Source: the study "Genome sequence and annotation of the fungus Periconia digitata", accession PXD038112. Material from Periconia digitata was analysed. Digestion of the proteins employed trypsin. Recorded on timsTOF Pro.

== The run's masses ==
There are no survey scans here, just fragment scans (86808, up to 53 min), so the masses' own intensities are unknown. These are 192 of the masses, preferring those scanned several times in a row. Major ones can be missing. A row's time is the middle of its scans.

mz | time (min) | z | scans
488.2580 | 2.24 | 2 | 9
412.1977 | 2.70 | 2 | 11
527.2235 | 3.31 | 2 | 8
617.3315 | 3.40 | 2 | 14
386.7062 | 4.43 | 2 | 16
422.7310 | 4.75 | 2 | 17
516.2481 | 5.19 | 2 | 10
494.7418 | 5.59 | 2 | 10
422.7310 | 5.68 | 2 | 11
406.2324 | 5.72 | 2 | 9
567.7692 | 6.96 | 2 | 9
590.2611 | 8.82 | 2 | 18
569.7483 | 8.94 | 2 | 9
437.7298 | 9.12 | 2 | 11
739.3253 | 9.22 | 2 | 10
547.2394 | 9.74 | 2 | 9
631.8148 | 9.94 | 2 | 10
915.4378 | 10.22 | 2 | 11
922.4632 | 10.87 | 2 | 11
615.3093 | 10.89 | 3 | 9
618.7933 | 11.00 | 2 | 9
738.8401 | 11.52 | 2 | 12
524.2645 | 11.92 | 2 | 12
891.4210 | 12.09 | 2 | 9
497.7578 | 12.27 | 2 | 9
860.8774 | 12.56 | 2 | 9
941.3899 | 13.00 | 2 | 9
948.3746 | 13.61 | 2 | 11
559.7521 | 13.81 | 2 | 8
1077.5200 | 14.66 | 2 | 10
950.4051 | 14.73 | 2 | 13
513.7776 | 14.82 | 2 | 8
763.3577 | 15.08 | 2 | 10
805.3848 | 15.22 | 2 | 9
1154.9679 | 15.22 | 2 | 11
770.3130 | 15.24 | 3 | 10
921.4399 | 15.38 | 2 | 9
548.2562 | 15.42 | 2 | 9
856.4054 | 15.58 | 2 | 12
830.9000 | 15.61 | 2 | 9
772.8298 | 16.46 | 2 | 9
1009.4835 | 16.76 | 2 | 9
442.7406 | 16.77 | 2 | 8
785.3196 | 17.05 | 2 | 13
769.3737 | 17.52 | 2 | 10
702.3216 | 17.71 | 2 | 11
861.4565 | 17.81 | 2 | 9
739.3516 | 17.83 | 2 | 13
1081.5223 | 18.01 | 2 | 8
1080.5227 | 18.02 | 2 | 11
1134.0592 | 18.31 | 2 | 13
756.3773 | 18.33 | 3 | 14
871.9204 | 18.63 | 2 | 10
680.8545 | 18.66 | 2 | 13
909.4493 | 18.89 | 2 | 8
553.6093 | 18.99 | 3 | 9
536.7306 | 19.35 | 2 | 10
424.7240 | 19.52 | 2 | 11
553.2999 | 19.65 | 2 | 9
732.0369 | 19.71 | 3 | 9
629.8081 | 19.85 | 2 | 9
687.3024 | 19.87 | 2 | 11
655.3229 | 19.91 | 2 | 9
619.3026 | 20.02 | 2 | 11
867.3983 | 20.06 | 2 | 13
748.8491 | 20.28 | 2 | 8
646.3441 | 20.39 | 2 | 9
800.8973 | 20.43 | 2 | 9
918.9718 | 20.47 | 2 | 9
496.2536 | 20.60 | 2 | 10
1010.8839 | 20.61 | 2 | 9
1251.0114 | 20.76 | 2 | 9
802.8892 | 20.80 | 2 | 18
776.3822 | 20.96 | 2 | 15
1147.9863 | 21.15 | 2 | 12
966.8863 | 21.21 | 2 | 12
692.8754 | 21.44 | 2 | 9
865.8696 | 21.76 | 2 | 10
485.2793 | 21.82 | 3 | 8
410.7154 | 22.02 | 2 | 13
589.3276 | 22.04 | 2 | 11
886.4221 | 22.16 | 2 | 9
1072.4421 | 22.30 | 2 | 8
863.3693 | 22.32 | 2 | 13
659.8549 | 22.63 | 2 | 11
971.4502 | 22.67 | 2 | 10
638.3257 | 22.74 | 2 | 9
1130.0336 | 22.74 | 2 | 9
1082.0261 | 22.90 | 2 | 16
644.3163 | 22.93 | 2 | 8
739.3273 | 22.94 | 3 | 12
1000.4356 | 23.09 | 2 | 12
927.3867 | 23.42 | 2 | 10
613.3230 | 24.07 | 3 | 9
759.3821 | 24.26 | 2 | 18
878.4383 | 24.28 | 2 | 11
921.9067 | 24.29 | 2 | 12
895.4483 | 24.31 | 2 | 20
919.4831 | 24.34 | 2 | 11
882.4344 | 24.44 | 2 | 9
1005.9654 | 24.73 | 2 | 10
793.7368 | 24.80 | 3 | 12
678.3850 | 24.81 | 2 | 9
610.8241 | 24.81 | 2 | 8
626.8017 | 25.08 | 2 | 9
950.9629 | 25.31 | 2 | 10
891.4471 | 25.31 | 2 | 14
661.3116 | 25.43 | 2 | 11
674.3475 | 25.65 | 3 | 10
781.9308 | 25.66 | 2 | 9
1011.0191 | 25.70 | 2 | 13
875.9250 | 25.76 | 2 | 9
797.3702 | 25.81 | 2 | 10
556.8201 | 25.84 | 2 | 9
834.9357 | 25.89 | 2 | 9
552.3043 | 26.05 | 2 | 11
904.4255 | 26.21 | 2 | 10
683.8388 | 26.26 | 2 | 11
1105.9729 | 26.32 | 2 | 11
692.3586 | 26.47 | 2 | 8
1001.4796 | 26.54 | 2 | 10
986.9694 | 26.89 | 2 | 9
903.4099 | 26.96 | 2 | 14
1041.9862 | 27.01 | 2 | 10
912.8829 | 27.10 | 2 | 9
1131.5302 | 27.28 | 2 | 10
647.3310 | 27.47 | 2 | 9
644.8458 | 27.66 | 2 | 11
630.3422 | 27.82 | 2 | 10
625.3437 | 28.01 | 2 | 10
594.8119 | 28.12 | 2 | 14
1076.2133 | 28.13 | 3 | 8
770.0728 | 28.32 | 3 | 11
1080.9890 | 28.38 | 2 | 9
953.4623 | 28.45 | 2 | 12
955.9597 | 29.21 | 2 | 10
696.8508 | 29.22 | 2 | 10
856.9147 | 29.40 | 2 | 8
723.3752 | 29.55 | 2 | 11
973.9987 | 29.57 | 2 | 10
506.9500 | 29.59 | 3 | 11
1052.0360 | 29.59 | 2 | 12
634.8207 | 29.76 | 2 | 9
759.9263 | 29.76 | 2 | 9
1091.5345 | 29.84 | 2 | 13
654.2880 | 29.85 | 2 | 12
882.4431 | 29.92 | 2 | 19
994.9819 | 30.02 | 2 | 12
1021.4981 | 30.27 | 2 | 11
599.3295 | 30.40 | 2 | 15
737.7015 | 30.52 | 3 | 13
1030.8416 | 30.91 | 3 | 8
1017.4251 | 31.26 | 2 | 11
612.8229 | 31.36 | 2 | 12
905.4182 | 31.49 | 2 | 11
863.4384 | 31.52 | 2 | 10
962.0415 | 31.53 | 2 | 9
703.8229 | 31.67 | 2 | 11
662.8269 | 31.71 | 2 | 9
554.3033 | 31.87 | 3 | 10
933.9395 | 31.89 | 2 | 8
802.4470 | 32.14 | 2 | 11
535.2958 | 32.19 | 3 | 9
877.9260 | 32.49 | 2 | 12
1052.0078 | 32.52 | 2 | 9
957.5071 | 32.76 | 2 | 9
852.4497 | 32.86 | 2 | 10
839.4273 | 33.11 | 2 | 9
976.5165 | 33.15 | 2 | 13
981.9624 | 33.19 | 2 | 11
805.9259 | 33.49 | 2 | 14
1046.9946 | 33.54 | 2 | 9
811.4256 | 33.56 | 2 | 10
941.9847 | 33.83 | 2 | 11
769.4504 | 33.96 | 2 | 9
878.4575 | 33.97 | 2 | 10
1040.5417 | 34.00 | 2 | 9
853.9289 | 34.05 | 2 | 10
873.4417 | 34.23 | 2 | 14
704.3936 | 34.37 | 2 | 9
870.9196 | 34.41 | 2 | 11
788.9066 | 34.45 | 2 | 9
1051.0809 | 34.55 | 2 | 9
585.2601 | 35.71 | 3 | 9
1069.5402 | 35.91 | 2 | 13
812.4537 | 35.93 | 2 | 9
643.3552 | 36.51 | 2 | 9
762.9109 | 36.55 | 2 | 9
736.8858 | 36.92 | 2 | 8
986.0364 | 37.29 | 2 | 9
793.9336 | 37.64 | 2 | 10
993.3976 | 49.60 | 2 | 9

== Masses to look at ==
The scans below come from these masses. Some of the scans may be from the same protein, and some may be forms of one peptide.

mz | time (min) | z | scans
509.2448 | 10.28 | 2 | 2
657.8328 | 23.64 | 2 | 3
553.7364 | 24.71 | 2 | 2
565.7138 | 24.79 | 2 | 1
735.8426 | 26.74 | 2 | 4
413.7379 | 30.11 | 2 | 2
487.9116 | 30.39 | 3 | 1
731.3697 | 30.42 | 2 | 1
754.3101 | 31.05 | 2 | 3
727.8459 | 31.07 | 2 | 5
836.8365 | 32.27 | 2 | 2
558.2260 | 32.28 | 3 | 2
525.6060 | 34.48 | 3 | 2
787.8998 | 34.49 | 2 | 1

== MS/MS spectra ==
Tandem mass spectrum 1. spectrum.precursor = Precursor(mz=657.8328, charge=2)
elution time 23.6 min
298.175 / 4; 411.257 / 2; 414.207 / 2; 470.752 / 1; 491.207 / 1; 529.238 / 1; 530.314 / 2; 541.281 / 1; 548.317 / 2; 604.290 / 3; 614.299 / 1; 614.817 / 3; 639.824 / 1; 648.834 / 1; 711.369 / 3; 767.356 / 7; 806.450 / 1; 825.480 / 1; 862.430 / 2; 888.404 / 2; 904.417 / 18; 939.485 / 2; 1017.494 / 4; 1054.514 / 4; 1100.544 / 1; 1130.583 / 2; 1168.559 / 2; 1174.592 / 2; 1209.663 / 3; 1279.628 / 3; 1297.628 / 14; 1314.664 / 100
Peptide: SPLLHYLDDNK
Certainty: 99%
Protein: Glucose-6-phosphate 1-dehydrogenase (PDIGIT_LOCUS6384, A0A9W4UBU6)
Peak annotations: 298.175 -> b3, 411.257 -> b4, 491.207 -> y4, 529.238 -> internal HYLD, 548.317 -> b5, 604.290 -> y5, 648.834 -> precursor-H2O++, 767.356 -> y6, 806.450 -> b7-H2O, 904.417 -> y7, 939.485 -> b8, 1017.494 -> y8, 1054.514 -> b9, 1130.583 -> y9, 1168.559 -> b10, 1314.664 -> precursor

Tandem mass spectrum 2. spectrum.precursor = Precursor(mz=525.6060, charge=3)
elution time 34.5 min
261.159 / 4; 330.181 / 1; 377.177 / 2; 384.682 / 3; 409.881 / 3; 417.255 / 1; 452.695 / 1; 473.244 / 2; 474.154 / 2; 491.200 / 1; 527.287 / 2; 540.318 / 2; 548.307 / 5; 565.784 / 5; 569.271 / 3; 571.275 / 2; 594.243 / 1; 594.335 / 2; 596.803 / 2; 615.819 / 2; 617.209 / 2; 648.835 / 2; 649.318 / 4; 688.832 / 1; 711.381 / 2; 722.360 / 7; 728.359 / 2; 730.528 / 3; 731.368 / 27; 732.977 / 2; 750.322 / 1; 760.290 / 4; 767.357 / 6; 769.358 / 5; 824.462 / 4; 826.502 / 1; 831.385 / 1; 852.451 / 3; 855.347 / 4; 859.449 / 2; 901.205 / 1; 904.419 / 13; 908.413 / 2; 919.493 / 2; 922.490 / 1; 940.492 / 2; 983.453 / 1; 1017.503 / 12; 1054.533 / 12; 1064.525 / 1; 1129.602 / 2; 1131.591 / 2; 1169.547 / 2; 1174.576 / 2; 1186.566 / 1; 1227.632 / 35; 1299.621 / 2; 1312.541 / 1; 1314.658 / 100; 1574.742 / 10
Compared with scan 1, this peptide measures about 260.15 Da heavier. The peaks in common include scan 1's y4, y6, y7 and y8. Moved by the same mass: that scan's b9 to 1314.658 (b11 here).
Peptide: IFSPLLHYLDDNK
Certainty: 99%
Protein: Glucose-6-phosphate 1-dehydrogenase (PDIGIT_LOCUS6384, A0A9W4UBU6)
Peak annotations: 261.159 -> b2, 330.181 -> b3-H2O, 409.881 -> y10+++, 491.200 -> y4, 540.318 -> b5-H2O, 648.835 -> b11-H2O++, 649.318 -> y11-NH3++, 722.360 -> y12-H2O++, 731.368 -> y12++, 750.322 -> y6-NH3, 767.357 -> y6, 904.419 -> y7, 1017.503 -> y8, 1227.632 -> y10, 1314.658 -> b11

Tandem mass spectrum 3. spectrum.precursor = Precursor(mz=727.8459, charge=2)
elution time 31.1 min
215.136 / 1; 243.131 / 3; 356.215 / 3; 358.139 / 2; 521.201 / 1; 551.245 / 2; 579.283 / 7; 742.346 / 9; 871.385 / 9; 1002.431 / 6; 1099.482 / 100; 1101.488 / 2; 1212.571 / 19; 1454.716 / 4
Peptide: EIIPMEYPYGSR
Certainty: 99%
Protein: Glucose-6-phosphate 1-dehydrogenase (PDIGIT_LOCUS6384, A0A9W4UBU6)
Peak annotations: 215.136 -> a2, 243.131 -> b2, 356.215 -> b3, 358.139 -> internal PME, 521.201 -> internal PMEY, 579.283 -> y5, 742.346 -> y6, 871.385 -> y7, 1002.431 -> y8, 1099.482 -> y9, 1212.571 -> y10

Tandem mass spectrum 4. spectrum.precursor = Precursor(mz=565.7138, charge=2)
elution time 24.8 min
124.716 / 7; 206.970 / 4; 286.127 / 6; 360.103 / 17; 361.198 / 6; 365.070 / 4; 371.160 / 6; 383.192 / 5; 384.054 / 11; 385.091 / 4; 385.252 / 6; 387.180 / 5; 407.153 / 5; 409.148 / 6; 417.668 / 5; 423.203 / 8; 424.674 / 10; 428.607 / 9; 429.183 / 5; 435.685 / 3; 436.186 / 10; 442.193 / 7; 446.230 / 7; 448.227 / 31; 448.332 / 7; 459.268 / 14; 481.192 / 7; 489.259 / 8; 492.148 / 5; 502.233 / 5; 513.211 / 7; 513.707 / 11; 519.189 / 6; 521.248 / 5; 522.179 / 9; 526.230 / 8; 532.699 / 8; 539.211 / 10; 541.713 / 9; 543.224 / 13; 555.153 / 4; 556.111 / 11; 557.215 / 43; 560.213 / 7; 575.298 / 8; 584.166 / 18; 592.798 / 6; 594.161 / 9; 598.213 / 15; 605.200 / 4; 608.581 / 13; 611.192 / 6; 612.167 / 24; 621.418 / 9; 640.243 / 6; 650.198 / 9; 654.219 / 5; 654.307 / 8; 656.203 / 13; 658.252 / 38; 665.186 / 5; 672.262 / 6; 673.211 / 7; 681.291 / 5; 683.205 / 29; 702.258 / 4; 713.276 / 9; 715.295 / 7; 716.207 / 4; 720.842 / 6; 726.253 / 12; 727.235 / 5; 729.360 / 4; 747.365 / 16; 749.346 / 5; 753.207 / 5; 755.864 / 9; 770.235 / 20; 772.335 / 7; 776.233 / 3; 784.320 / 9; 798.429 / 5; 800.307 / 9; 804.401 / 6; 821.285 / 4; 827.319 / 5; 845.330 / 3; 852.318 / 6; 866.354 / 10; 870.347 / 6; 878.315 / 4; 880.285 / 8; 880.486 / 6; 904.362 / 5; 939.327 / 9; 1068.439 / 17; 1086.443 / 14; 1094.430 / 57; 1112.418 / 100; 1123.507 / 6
Peptide: DDELDASWR with an aluminium ion in place of three protons (+23.958 Da); the site is not settled
Certainty: 90%
Protein: Glucose-6-phosphate 1-dehydrogenase (PDIGIT_LOCUS6384, A0A9W4UBU6)
Peak annotations: 360.103 -> b3, 361.198 -> y2, 448.227 -> y3, 502.233 -> y4-NH3, 594.161 -> b5-H2O, 612.167 -> b5, 640.243 -> y5-H2O, 658.252 -> y5, 665.186 -> b6-H2O, 683.205 -> b6, 770.235 -> b7

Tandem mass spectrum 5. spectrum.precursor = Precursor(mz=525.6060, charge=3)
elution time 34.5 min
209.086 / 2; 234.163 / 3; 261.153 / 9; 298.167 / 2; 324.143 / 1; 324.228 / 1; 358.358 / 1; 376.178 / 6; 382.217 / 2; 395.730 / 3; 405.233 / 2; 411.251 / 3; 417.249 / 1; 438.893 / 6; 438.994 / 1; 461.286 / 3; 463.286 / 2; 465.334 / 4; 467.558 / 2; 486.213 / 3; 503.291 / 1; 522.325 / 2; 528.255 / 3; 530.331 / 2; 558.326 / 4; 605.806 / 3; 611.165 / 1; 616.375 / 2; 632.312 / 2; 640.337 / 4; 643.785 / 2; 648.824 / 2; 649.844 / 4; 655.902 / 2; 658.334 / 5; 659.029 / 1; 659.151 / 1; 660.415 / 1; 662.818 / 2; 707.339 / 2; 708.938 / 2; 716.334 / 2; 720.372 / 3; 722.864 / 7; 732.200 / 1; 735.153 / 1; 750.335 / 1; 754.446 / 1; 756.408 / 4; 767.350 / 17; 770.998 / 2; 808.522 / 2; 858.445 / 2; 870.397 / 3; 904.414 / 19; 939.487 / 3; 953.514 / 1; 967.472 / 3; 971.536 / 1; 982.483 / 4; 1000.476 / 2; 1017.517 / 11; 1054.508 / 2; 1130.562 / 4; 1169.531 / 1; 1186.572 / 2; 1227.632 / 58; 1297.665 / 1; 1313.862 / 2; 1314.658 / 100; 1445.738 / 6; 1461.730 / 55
Same precursor as scan 2 and at about the same time. Shared peaks include that scan's b11, y6, y7, y8 and y10.
Peptide: IFSPLLHYLDDNK
Certainty: 99%
Protein: Glucose-6-phosphate 1-dehydrogenase (PDIGIT_LOCUS6384, A0A9W4UBU6)
Peak annotations: 261.153 -> y2, 324.228 -> internal PLL, 376.178 -> y3, 395.730 -> b7-H2O++, 438.893 -> y11+++, 461.286 -> internal PLLH, 530.331 -> a5, 558.326 -> b5, 605.806 -> y10-NH3++, 648.824 -> b11-H2O++, 722.864 -> y12-NH3++, 750.335 -> y6-NH3, 767.350 -> y6, 904.414 -> y7, 953.514 -> b8-H2O, 971.536 -> b8, 1000.476 -> y8-NH3, 1017.517 -> y8, 1130.562 -> y9, 1227.632 -> y10, 1297.665 -> y11-NH3, 1314.658 -> b11, 1461.730 -> y12

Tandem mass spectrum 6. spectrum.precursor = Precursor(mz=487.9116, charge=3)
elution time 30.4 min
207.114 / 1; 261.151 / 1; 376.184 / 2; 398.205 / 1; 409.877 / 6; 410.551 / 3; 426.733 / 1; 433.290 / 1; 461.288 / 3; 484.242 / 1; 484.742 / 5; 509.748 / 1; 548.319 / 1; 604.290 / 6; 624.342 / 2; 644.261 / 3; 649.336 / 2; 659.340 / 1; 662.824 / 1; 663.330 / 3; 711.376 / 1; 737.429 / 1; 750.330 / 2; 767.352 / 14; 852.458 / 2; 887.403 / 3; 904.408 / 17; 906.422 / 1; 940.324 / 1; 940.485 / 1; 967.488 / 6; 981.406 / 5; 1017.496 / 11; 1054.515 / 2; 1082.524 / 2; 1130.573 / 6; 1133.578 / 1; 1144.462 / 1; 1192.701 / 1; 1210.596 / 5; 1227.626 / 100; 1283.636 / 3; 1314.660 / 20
Compared with scan 2, the neutral mass is about 113.08 Da lighter. The peaks in common include that scan's y6, y7, y8 and y10.
Peptide: FSPLLHYLDDNK
Certainty: 99%
Protein: Glucose-6-phosphate 1-dehydrogenase (PDIGIT_LOCUS6384, A0A9W4UBU6)
Peak annotations: 207.114 -> a2, 261.151 -> y2, 376.184 -> y3, 604.290 -> y5, 624.342 -> internal PLLHY, 737.429 -> internal PLLHYL, 750.330 -> y6-NH3, 767.352 -> y6, 904.408 -> y7, 1017.496 -> y8, 1130.573 -> y9, 1210.596 -> y10-NH3, 1227.626 -> y10, 1314.660 -> y11

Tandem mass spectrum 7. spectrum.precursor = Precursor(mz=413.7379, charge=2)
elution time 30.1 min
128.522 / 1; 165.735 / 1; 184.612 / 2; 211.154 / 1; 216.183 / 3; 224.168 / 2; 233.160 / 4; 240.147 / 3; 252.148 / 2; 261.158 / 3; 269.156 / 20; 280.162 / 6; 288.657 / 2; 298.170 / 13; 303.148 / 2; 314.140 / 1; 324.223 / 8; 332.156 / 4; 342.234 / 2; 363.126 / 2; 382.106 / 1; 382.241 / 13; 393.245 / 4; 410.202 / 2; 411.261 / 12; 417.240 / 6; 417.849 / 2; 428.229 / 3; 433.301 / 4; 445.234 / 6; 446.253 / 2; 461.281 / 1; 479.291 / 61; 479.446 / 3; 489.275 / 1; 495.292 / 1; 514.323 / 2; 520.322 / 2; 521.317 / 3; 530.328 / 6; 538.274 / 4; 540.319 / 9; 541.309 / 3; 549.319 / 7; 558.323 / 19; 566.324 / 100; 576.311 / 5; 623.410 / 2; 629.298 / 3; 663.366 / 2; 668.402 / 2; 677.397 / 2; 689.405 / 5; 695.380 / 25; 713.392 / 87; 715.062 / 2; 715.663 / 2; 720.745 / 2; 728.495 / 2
Against scan 5, this peptide measures about 748.33 Da lighter. Shared peaks include that scan's b5. Shifted by that mass: scan 5's y10 to 479.291 (y4 here), y12 to 713.392 (y6 here).
Peptide: IFSPLLH
Certainty: 99%
Protein: Glucose-6-phosphate 1-dehydrogenase (PDIGIT_LOCUS6384, A0A9W4UBU6)
Peak annotations: 233.160 -> a2, 240.147 -> y4++, 261.158 -> b2, 269.156 -> y2, 324.223 -> internal PLL, 332.156 -> internal FSP, 382.241 -> y3, 461.281 -> y4-H2O, 479.291 -> y4, 530.328 -> a5, 540.319 -> b5-H2O, 558.323 -> b5, 566.324 -> y5, 695.380 -> y6-H2O, 713.392 -> y6

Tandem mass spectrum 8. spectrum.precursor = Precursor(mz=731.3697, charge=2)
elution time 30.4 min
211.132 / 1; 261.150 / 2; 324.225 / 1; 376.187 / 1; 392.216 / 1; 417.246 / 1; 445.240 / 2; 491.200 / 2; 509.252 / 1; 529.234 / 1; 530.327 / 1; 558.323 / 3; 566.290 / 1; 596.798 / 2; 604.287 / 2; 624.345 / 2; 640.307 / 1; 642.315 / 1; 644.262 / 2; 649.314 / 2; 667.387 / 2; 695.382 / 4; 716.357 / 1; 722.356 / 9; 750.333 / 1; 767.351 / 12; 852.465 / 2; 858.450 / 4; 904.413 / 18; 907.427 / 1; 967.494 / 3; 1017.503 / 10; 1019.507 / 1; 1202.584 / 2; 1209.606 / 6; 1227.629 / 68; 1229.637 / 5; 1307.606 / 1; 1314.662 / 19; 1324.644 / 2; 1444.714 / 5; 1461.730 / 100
Same neutral mass as scan 6, in a different charge state and at about the same time. Recurring here: that scan's y2, y3, y5, y6, y7, y8, y10 and y11.
Peptide: FSPLLHYLDDNK
Certainty: 99%
Protein: Glucose-6-phosphate 1-dehydrogenase (PDIGIT_LOCUS6384, A0A9W4UBU6)
Peak annotations: 261.150 -> y2, 324.225 -> internal PLL, 376.187 -> y3, 417.246 -> a4, 445.240 -> b4, 491.200 -> y4, 509.252 -> y8++, 529.234 -> internal HYLD, 530.327 -> a5, 558.323 -> b5, 604.287 -> y5, 624.345 -> internal PLLHY, 649.314 -> b11-H2O++, 667.387 -> a6, 695.382 -> b6, 722.356 -> precursor-H2O++, 750.333 -> y6-NH3, 767.351 -> y6, 858.450 -> b7, 904.413 -> y7, 1017.503 -> y8, 1209.606 -> y10-H2O, 1227.629 -> y10, 1314.662 -> y11, 1461.730 -> precursor

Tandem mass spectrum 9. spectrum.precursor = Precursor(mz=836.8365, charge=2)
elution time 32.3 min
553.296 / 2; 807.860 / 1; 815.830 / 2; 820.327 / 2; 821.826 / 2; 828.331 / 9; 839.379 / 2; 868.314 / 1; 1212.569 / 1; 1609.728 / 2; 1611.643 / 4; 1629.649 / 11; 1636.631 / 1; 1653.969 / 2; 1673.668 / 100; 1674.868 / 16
Peptide: unknown

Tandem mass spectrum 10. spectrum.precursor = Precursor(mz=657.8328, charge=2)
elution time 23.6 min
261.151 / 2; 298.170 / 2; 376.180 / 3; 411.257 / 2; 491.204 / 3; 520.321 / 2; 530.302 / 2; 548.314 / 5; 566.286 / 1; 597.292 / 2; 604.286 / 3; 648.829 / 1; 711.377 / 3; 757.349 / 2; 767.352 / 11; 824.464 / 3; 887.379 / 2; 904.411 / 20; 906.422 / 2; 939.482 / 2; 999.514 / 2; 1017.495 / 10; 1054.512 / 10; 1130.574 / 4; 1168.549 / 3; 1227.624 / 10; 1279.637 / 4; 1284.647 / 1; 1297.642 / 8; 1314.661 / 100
Same precursor as scan 1 and at about the same time. Recurring here: that scan's b9, b10, y4, y5, y6, y7, y8 and y9.
Peptide: SPLLHYLDDNK
Certainty: 99%
Protein: Glucose-6-phosphate 1-dehydrogenase (PDIGIT_LOCUS6384, A0A9W4UBU6)
Peak annotations: 261.151 -> y2, 298.170 -> b3, 376.180 -> y3, 411.257 -> b4, 491.204 -> y4, 520.321 -> a5, 530.302 -> b5-H2O, 548.314 -> b5, 604.286 -> y5, 648.829 -> precursor-H2O++, 711.377 -> b6, 767.352 -> y6, 824.464 -> b7, 887.379 -> y7-NH3, 904.411 -> y7, 939.482 -> b8, 1017.495 -> y8, 1054.512 -> b9, 1130.574 -> y9, 1168.549 -> b10, 1227.624 -> y10, 1314.661 -> precursor

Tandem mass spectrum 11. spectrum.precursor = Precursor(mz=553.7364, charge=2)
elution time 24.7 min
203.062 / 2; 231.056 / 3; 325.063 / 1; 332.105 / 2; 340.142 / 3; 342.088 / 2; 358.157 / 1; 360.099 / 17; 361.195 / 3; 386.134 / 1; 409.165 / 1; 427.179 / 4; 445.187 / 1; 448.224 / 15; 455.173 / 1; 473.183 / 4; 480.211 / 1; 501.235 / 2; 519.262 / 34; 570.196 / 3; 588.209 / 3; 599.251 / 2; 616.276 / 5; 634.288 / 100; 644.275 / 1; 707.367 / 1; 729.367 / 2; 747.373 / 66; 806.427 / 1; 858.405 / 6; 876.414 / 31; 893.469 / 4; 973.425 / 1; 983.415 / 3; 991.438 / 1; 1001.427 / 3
Relative to scan 4, this peptide measures about 23.95 Da lighter. The peaks in common include scan 4's b3, y2 and y3. Shifted by that mass: that scan's b5 to 588.209, y5 to 634.288.
Peptide: DDELDASWR
Certainty: 99%
Protein: Glucose-6-phosphate 1-dehydrogenase (PDIGIT_LOCUS6384, A0A9W4UBU6)
Peak annotations: 203.062 -> a2, 231.056 -> b2, 332.105 -> a3, 342.088 -> b3-H2O, 358.157 -> internal DEL, 360.099 -> b3, 361.195 -> y2, 445.187 -> a4, 448.224 -> y3, 455.173 -> b4-H2O, 473.183 -> b4, 519.262 -> y4, 570.196 -> b5-H2O, 588.209 -> b5, 616.276 -> y5-H2O, 634.288 -> y5, 729.367 -> y6-H2O, 747.373 -> y6, 858.405 -> y7-H2O, 876.414 -> y7, 973.425 -> y8-H2O, 991.438 -> y8

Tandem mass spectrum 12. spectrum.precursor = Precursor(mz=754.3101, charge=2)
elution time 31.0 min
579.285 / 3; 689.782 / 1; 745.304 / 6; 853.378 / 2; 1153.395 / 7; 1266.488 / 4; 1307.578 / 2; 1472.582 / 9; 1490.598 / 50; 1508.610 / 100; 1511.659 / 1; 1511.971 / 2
Peptide: none found

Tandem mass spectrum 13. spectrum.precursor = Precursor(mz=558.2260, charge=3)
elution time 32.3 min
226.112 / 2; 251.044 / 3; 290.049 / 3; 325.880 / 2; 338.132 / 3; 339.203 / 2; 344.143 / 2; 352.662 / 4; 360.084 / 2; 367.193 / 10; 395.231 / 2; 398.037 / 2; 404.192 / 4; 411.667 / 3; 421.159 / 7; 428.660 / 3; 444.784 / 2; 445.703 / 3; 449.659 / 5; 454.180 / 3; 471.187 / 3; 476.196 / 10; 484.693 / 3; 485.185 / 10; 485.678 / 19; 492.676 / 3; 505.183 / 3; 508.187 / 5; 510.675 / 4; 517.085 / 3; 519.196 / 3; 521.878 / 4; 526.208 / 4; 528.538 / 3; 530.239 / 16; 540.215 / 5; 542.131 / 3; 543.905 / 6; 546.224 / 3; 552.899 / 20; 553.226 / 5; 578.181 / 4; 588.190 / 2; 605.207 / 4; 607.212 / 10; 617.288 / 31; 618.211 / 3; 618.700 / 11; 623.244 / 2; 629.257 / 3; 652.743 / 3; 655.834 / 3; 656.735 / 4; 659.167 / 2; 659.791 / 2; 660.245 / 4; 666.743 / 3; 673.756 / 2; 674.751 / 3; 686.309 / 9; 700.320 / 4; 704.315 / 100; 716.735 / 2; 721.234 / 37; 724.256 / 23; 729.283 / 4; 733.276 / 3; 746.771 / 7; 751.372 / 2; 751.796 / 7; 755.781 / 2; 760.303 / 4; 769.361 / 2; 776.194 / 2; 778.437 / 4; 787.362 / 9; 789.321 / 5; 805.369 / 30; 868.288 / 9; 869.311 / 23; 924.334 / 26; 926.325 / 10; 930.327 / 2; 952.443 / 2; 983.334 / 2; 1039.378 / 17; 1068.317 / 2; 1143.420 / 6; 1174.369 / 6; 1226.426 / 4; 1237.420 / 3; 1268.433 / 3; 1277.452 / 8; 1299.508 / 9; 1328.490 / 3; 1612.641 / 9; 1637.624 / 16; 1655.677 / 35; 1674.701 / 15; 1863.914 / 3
Peptide: GPAVLDDFTSSYGYK plus an iron(III) ion in place of three protons (+52.911 Da), site not determined
Certainty: 90%
Protein: Glucose-6-phosphate 1-dehydrogenase (PDIGIT_LOCUS6384, A0A9W4UBU6)
Peak annotations: 338.132 -> internal SSY, 352.662 -> y6++, 367.193 -> y3, 471.187 -> internal SYGY, 588.190 -> b6-H2O, 617.288 -> y5, 618.211 -> y10++, 674.751 -> y11++, 686.309 -> y6-H2O, 704.315 -> y6, 721.234 -> b7, 787.362 -> y7-H2O, 805.369 -> y7, 868.288 -> b8, 952.443 -> y8, 1143.420 -> b11

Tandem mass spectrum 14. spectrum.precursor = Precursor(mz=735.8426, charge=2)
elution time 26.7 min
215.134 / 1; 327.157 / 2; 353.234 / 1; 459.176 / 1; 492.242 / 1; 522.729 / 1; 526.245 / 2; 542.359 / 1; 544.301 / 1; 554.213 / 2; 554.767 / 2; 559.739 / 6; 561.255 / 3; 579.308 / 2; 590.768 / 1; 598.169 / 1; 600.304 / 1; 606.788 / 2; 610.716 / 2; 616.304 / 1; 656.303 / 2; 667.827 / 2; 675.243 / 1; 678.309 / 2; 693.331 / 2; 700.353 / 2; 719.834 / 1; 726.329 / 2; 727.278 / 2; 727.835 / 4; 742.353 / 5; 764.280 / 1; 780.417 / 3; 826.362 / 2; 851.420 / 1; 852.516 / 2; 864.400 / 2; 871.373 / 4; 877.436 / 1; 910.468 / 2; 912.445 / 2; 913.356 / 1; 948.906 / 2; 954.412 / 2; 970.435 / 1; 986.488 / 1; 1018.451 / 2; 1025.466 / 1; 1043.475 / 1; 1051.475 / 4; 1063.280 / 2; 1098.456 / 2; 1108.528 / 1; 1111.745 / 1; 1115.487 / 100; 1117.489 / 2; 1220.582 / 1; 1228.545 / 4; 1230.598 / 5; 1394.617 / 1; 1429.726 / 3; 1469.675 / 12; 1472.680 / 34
Compared with scan 3, this peptide measures about 15.99 Da heavier. Recurring here: scan 3's y6. Shifted by that mass: that scan's y9 to 1115.487, y10 to 1228.545.
Peptide: EIIPM[Oxidation]EYPYGSR
Certainty: 75%
Protein: Glucose-6-phosphate 1-dehydrogenase (PDIGIT_LOCUS6384, A0A9W4UBU6), if the peptide is right
Peak annotations: 600.304 -> b5, 742.353 -> y6, 1098.456 -> y9-NH3, 1115.487 -> y9, 1228.545 -> y10

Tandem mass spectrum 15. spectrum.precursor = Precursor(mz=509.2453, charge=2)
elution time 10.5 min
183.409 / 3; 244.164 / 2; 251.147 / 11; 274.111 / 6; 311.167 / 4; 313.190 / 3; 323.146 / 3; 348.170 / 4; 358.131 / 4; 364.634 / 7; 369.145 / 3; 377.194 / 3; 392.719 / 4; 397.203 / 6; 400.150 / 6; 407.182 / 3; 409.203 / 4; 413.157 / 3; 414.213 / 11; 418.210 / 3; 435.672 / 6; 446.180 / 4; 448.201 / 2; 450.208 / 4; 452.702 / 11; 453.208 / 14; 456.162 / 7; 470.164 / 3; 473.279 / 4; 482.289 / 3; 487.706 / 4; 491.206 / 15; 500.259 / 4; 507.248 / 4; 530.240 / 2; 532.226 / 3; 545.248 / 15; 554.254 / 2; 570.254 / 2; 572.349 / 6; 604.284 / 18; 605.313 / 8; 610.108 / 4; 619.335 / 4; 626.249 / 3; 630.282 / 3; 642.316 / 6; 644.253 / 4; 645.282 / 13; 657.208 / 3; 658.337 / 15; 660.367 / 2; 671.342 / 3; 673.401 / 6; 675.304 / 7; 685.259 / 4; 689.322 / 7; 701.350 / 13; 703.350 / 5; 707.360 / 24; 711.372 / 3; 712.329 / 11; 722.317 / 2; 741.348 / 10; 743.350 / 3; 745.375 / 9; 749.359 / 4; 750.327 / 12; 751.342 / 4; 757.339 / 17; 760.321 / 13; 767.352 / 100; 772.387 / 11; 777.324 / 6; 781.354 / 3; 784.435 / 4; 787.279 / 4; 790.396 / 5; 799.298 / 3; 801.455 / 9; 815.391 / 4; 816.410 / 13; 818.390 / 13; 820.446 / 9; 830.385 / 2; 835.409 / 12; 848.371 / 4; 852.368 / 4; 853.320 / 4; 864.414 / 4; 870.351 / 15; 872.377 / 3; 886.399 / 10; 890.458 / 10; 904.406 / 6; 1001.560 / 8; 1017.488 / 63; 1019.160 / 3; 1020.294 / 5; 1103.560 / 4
Compared with scan 1, the neutral mass is about 297.18 Da lighter. Shared peaks include scan 1's y4, y5, y6 and y7. Shifted by that mass: scan 1's b5 to 251.147 (b2 here), b8 to 642.316 (b5 here), b9 to 757.339 (b6 here).
Peptide: LHYLDDNK
Certainty: 99%
Protein: Glucose-6-phosphate 1-dehydrogenase (PDIGIT_LOCUS6384, A0A9W4UBU6)
Peak annotations: 251.147 -> b2, 414.213 -> b3, 452.702 -> y7++, 491.206 -> y4, 604.284 -> y5, 642.316 -> b5, 750.327 -> y6-NH3, 757.339 -> b6, 767.352 -> y6, 886.399 -> y7-H2O, 904.406 -> y7, 1017.488 -> precursor

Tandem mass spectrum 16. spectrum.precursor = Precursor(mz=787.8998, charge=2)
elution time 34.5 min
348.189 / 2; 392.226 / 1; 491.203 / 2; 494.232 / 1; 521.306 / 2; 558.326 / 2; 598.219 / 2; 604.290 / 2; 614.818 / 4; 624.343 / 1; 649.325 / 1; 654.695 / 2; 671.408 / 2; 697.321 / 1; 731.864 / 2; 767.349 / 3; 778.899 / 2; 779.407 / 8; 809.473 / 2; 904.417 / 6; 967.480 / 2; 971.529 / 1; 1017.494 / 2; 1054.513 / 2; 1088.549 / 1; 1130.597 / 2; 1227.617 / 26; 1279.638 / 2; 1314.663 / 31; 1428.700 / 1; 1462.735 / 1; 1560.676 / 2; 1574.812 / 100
Same neutral mass as scan 2, at another charge and at about the same time. Shared peaks include that scan's b11, y4, y6, y7, y8 and y10.
Peptide: IFSPLLHYLDDNK
Certainty: 99%
Protein: Glucose-6-phosphate 1-dehydrogenase (PDIGIT_LOCUS6384, A0A9W4UBU6)
Peak annotations: 348.189 -> b3, 491.203 -> y4, 558.326 -> b5, 604.290 -> y5, 624.343 -> internal PLLHY, 649.325 -> y11-NH3++, 671.408 -> b6, 767.349 -> y6, 778.899 -> precursor-H2O++, 779.407 -> precursor-NH3++, 904.417 -> y7, 971.529 -> b8, 1017.494 -> y8, 1227.617 -> y10, 1314.663 -> b11, 1428.700 -> b12, 1574.812 -> precursor

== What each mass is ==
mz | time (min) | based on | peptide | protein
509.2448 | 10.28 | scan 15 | LHYLDDNK | Glucose-6-phosphate 1-dehydrogenase (A0A9W4UBU6)
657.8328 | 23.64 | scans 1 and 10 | SPLLHYLDDNK | Glucose-6-phosphate 1-dehydrogenase (A0A9W4UBU6)
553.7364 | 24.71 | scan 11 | DDELDASWR | Glucose-6-phosphate 1-dehydrogenase (A0A9W4UBU6)
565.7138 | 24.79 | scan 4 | DDELDASWR plus an aluminium ion in place of three protons (+23.958 Da), site not determined | Glucose-6-phosphate 1-dehydrogenase (A0A9W4UBU6)
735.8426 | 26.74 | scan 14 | EIIPM[Oxidation]EYPYGSR (uncertain) | Glucose-6-phosphate 1-dehydrogenase (A0A9W4UBU6), if the peptide is right
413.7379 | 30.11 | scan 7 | IFSPLLH | Glucose-6-phosphate 1-dehydrogenase (A0A9W4UBU6)
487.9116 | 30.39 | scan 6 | FSPLLHYLDDNK | Glucose-6-phosphate 1-dehydrogenase (A0A9W4UBU6)
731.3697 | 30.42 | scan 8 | FSPLLHYLDDNK | Glucose-6-phosphate 1-dehydrogenase (A0A9W4UBU6)
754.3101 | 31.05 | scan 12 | not assigned | -
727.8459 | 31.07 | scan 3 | EIIPMEYPYGSR | Glucose-6-phosphate 1-dehydrogenase (A0A9W4UBU6)
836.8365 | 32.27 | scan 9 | not assigned | -
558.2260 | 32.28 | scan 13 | GPAVLDDFTSSYGYK with an iron(III) ion in place of three protons (+52.911 Da) (unlocalised) | Glucose-6-phosphate 1-dehydrogenase (A0A9W4UBU6)
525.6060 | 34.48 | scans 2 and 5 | IFSPLLHYLDDNK | Glucose-6-phosphate 1-dehydrogenase (A0A9W4UBU6)
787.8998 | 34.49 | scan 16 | IFSPLLHYLDDNK | Glucose-6-phosphate 1-dehydrogenase (A0A9W4UBU6)

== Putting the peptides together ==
- Scans 1, 2, 3, 4, 5, 6, 7, 8, 10, 11, 13, 15 and 16: 8 peptides of Glucose-6-phosphate 1-dehydrogenase (PDIGIT_LOCUS6384, A0A9W4UBU6). These scans cover residues 444-492 of its 510 residues. Scan 14 may belong here too.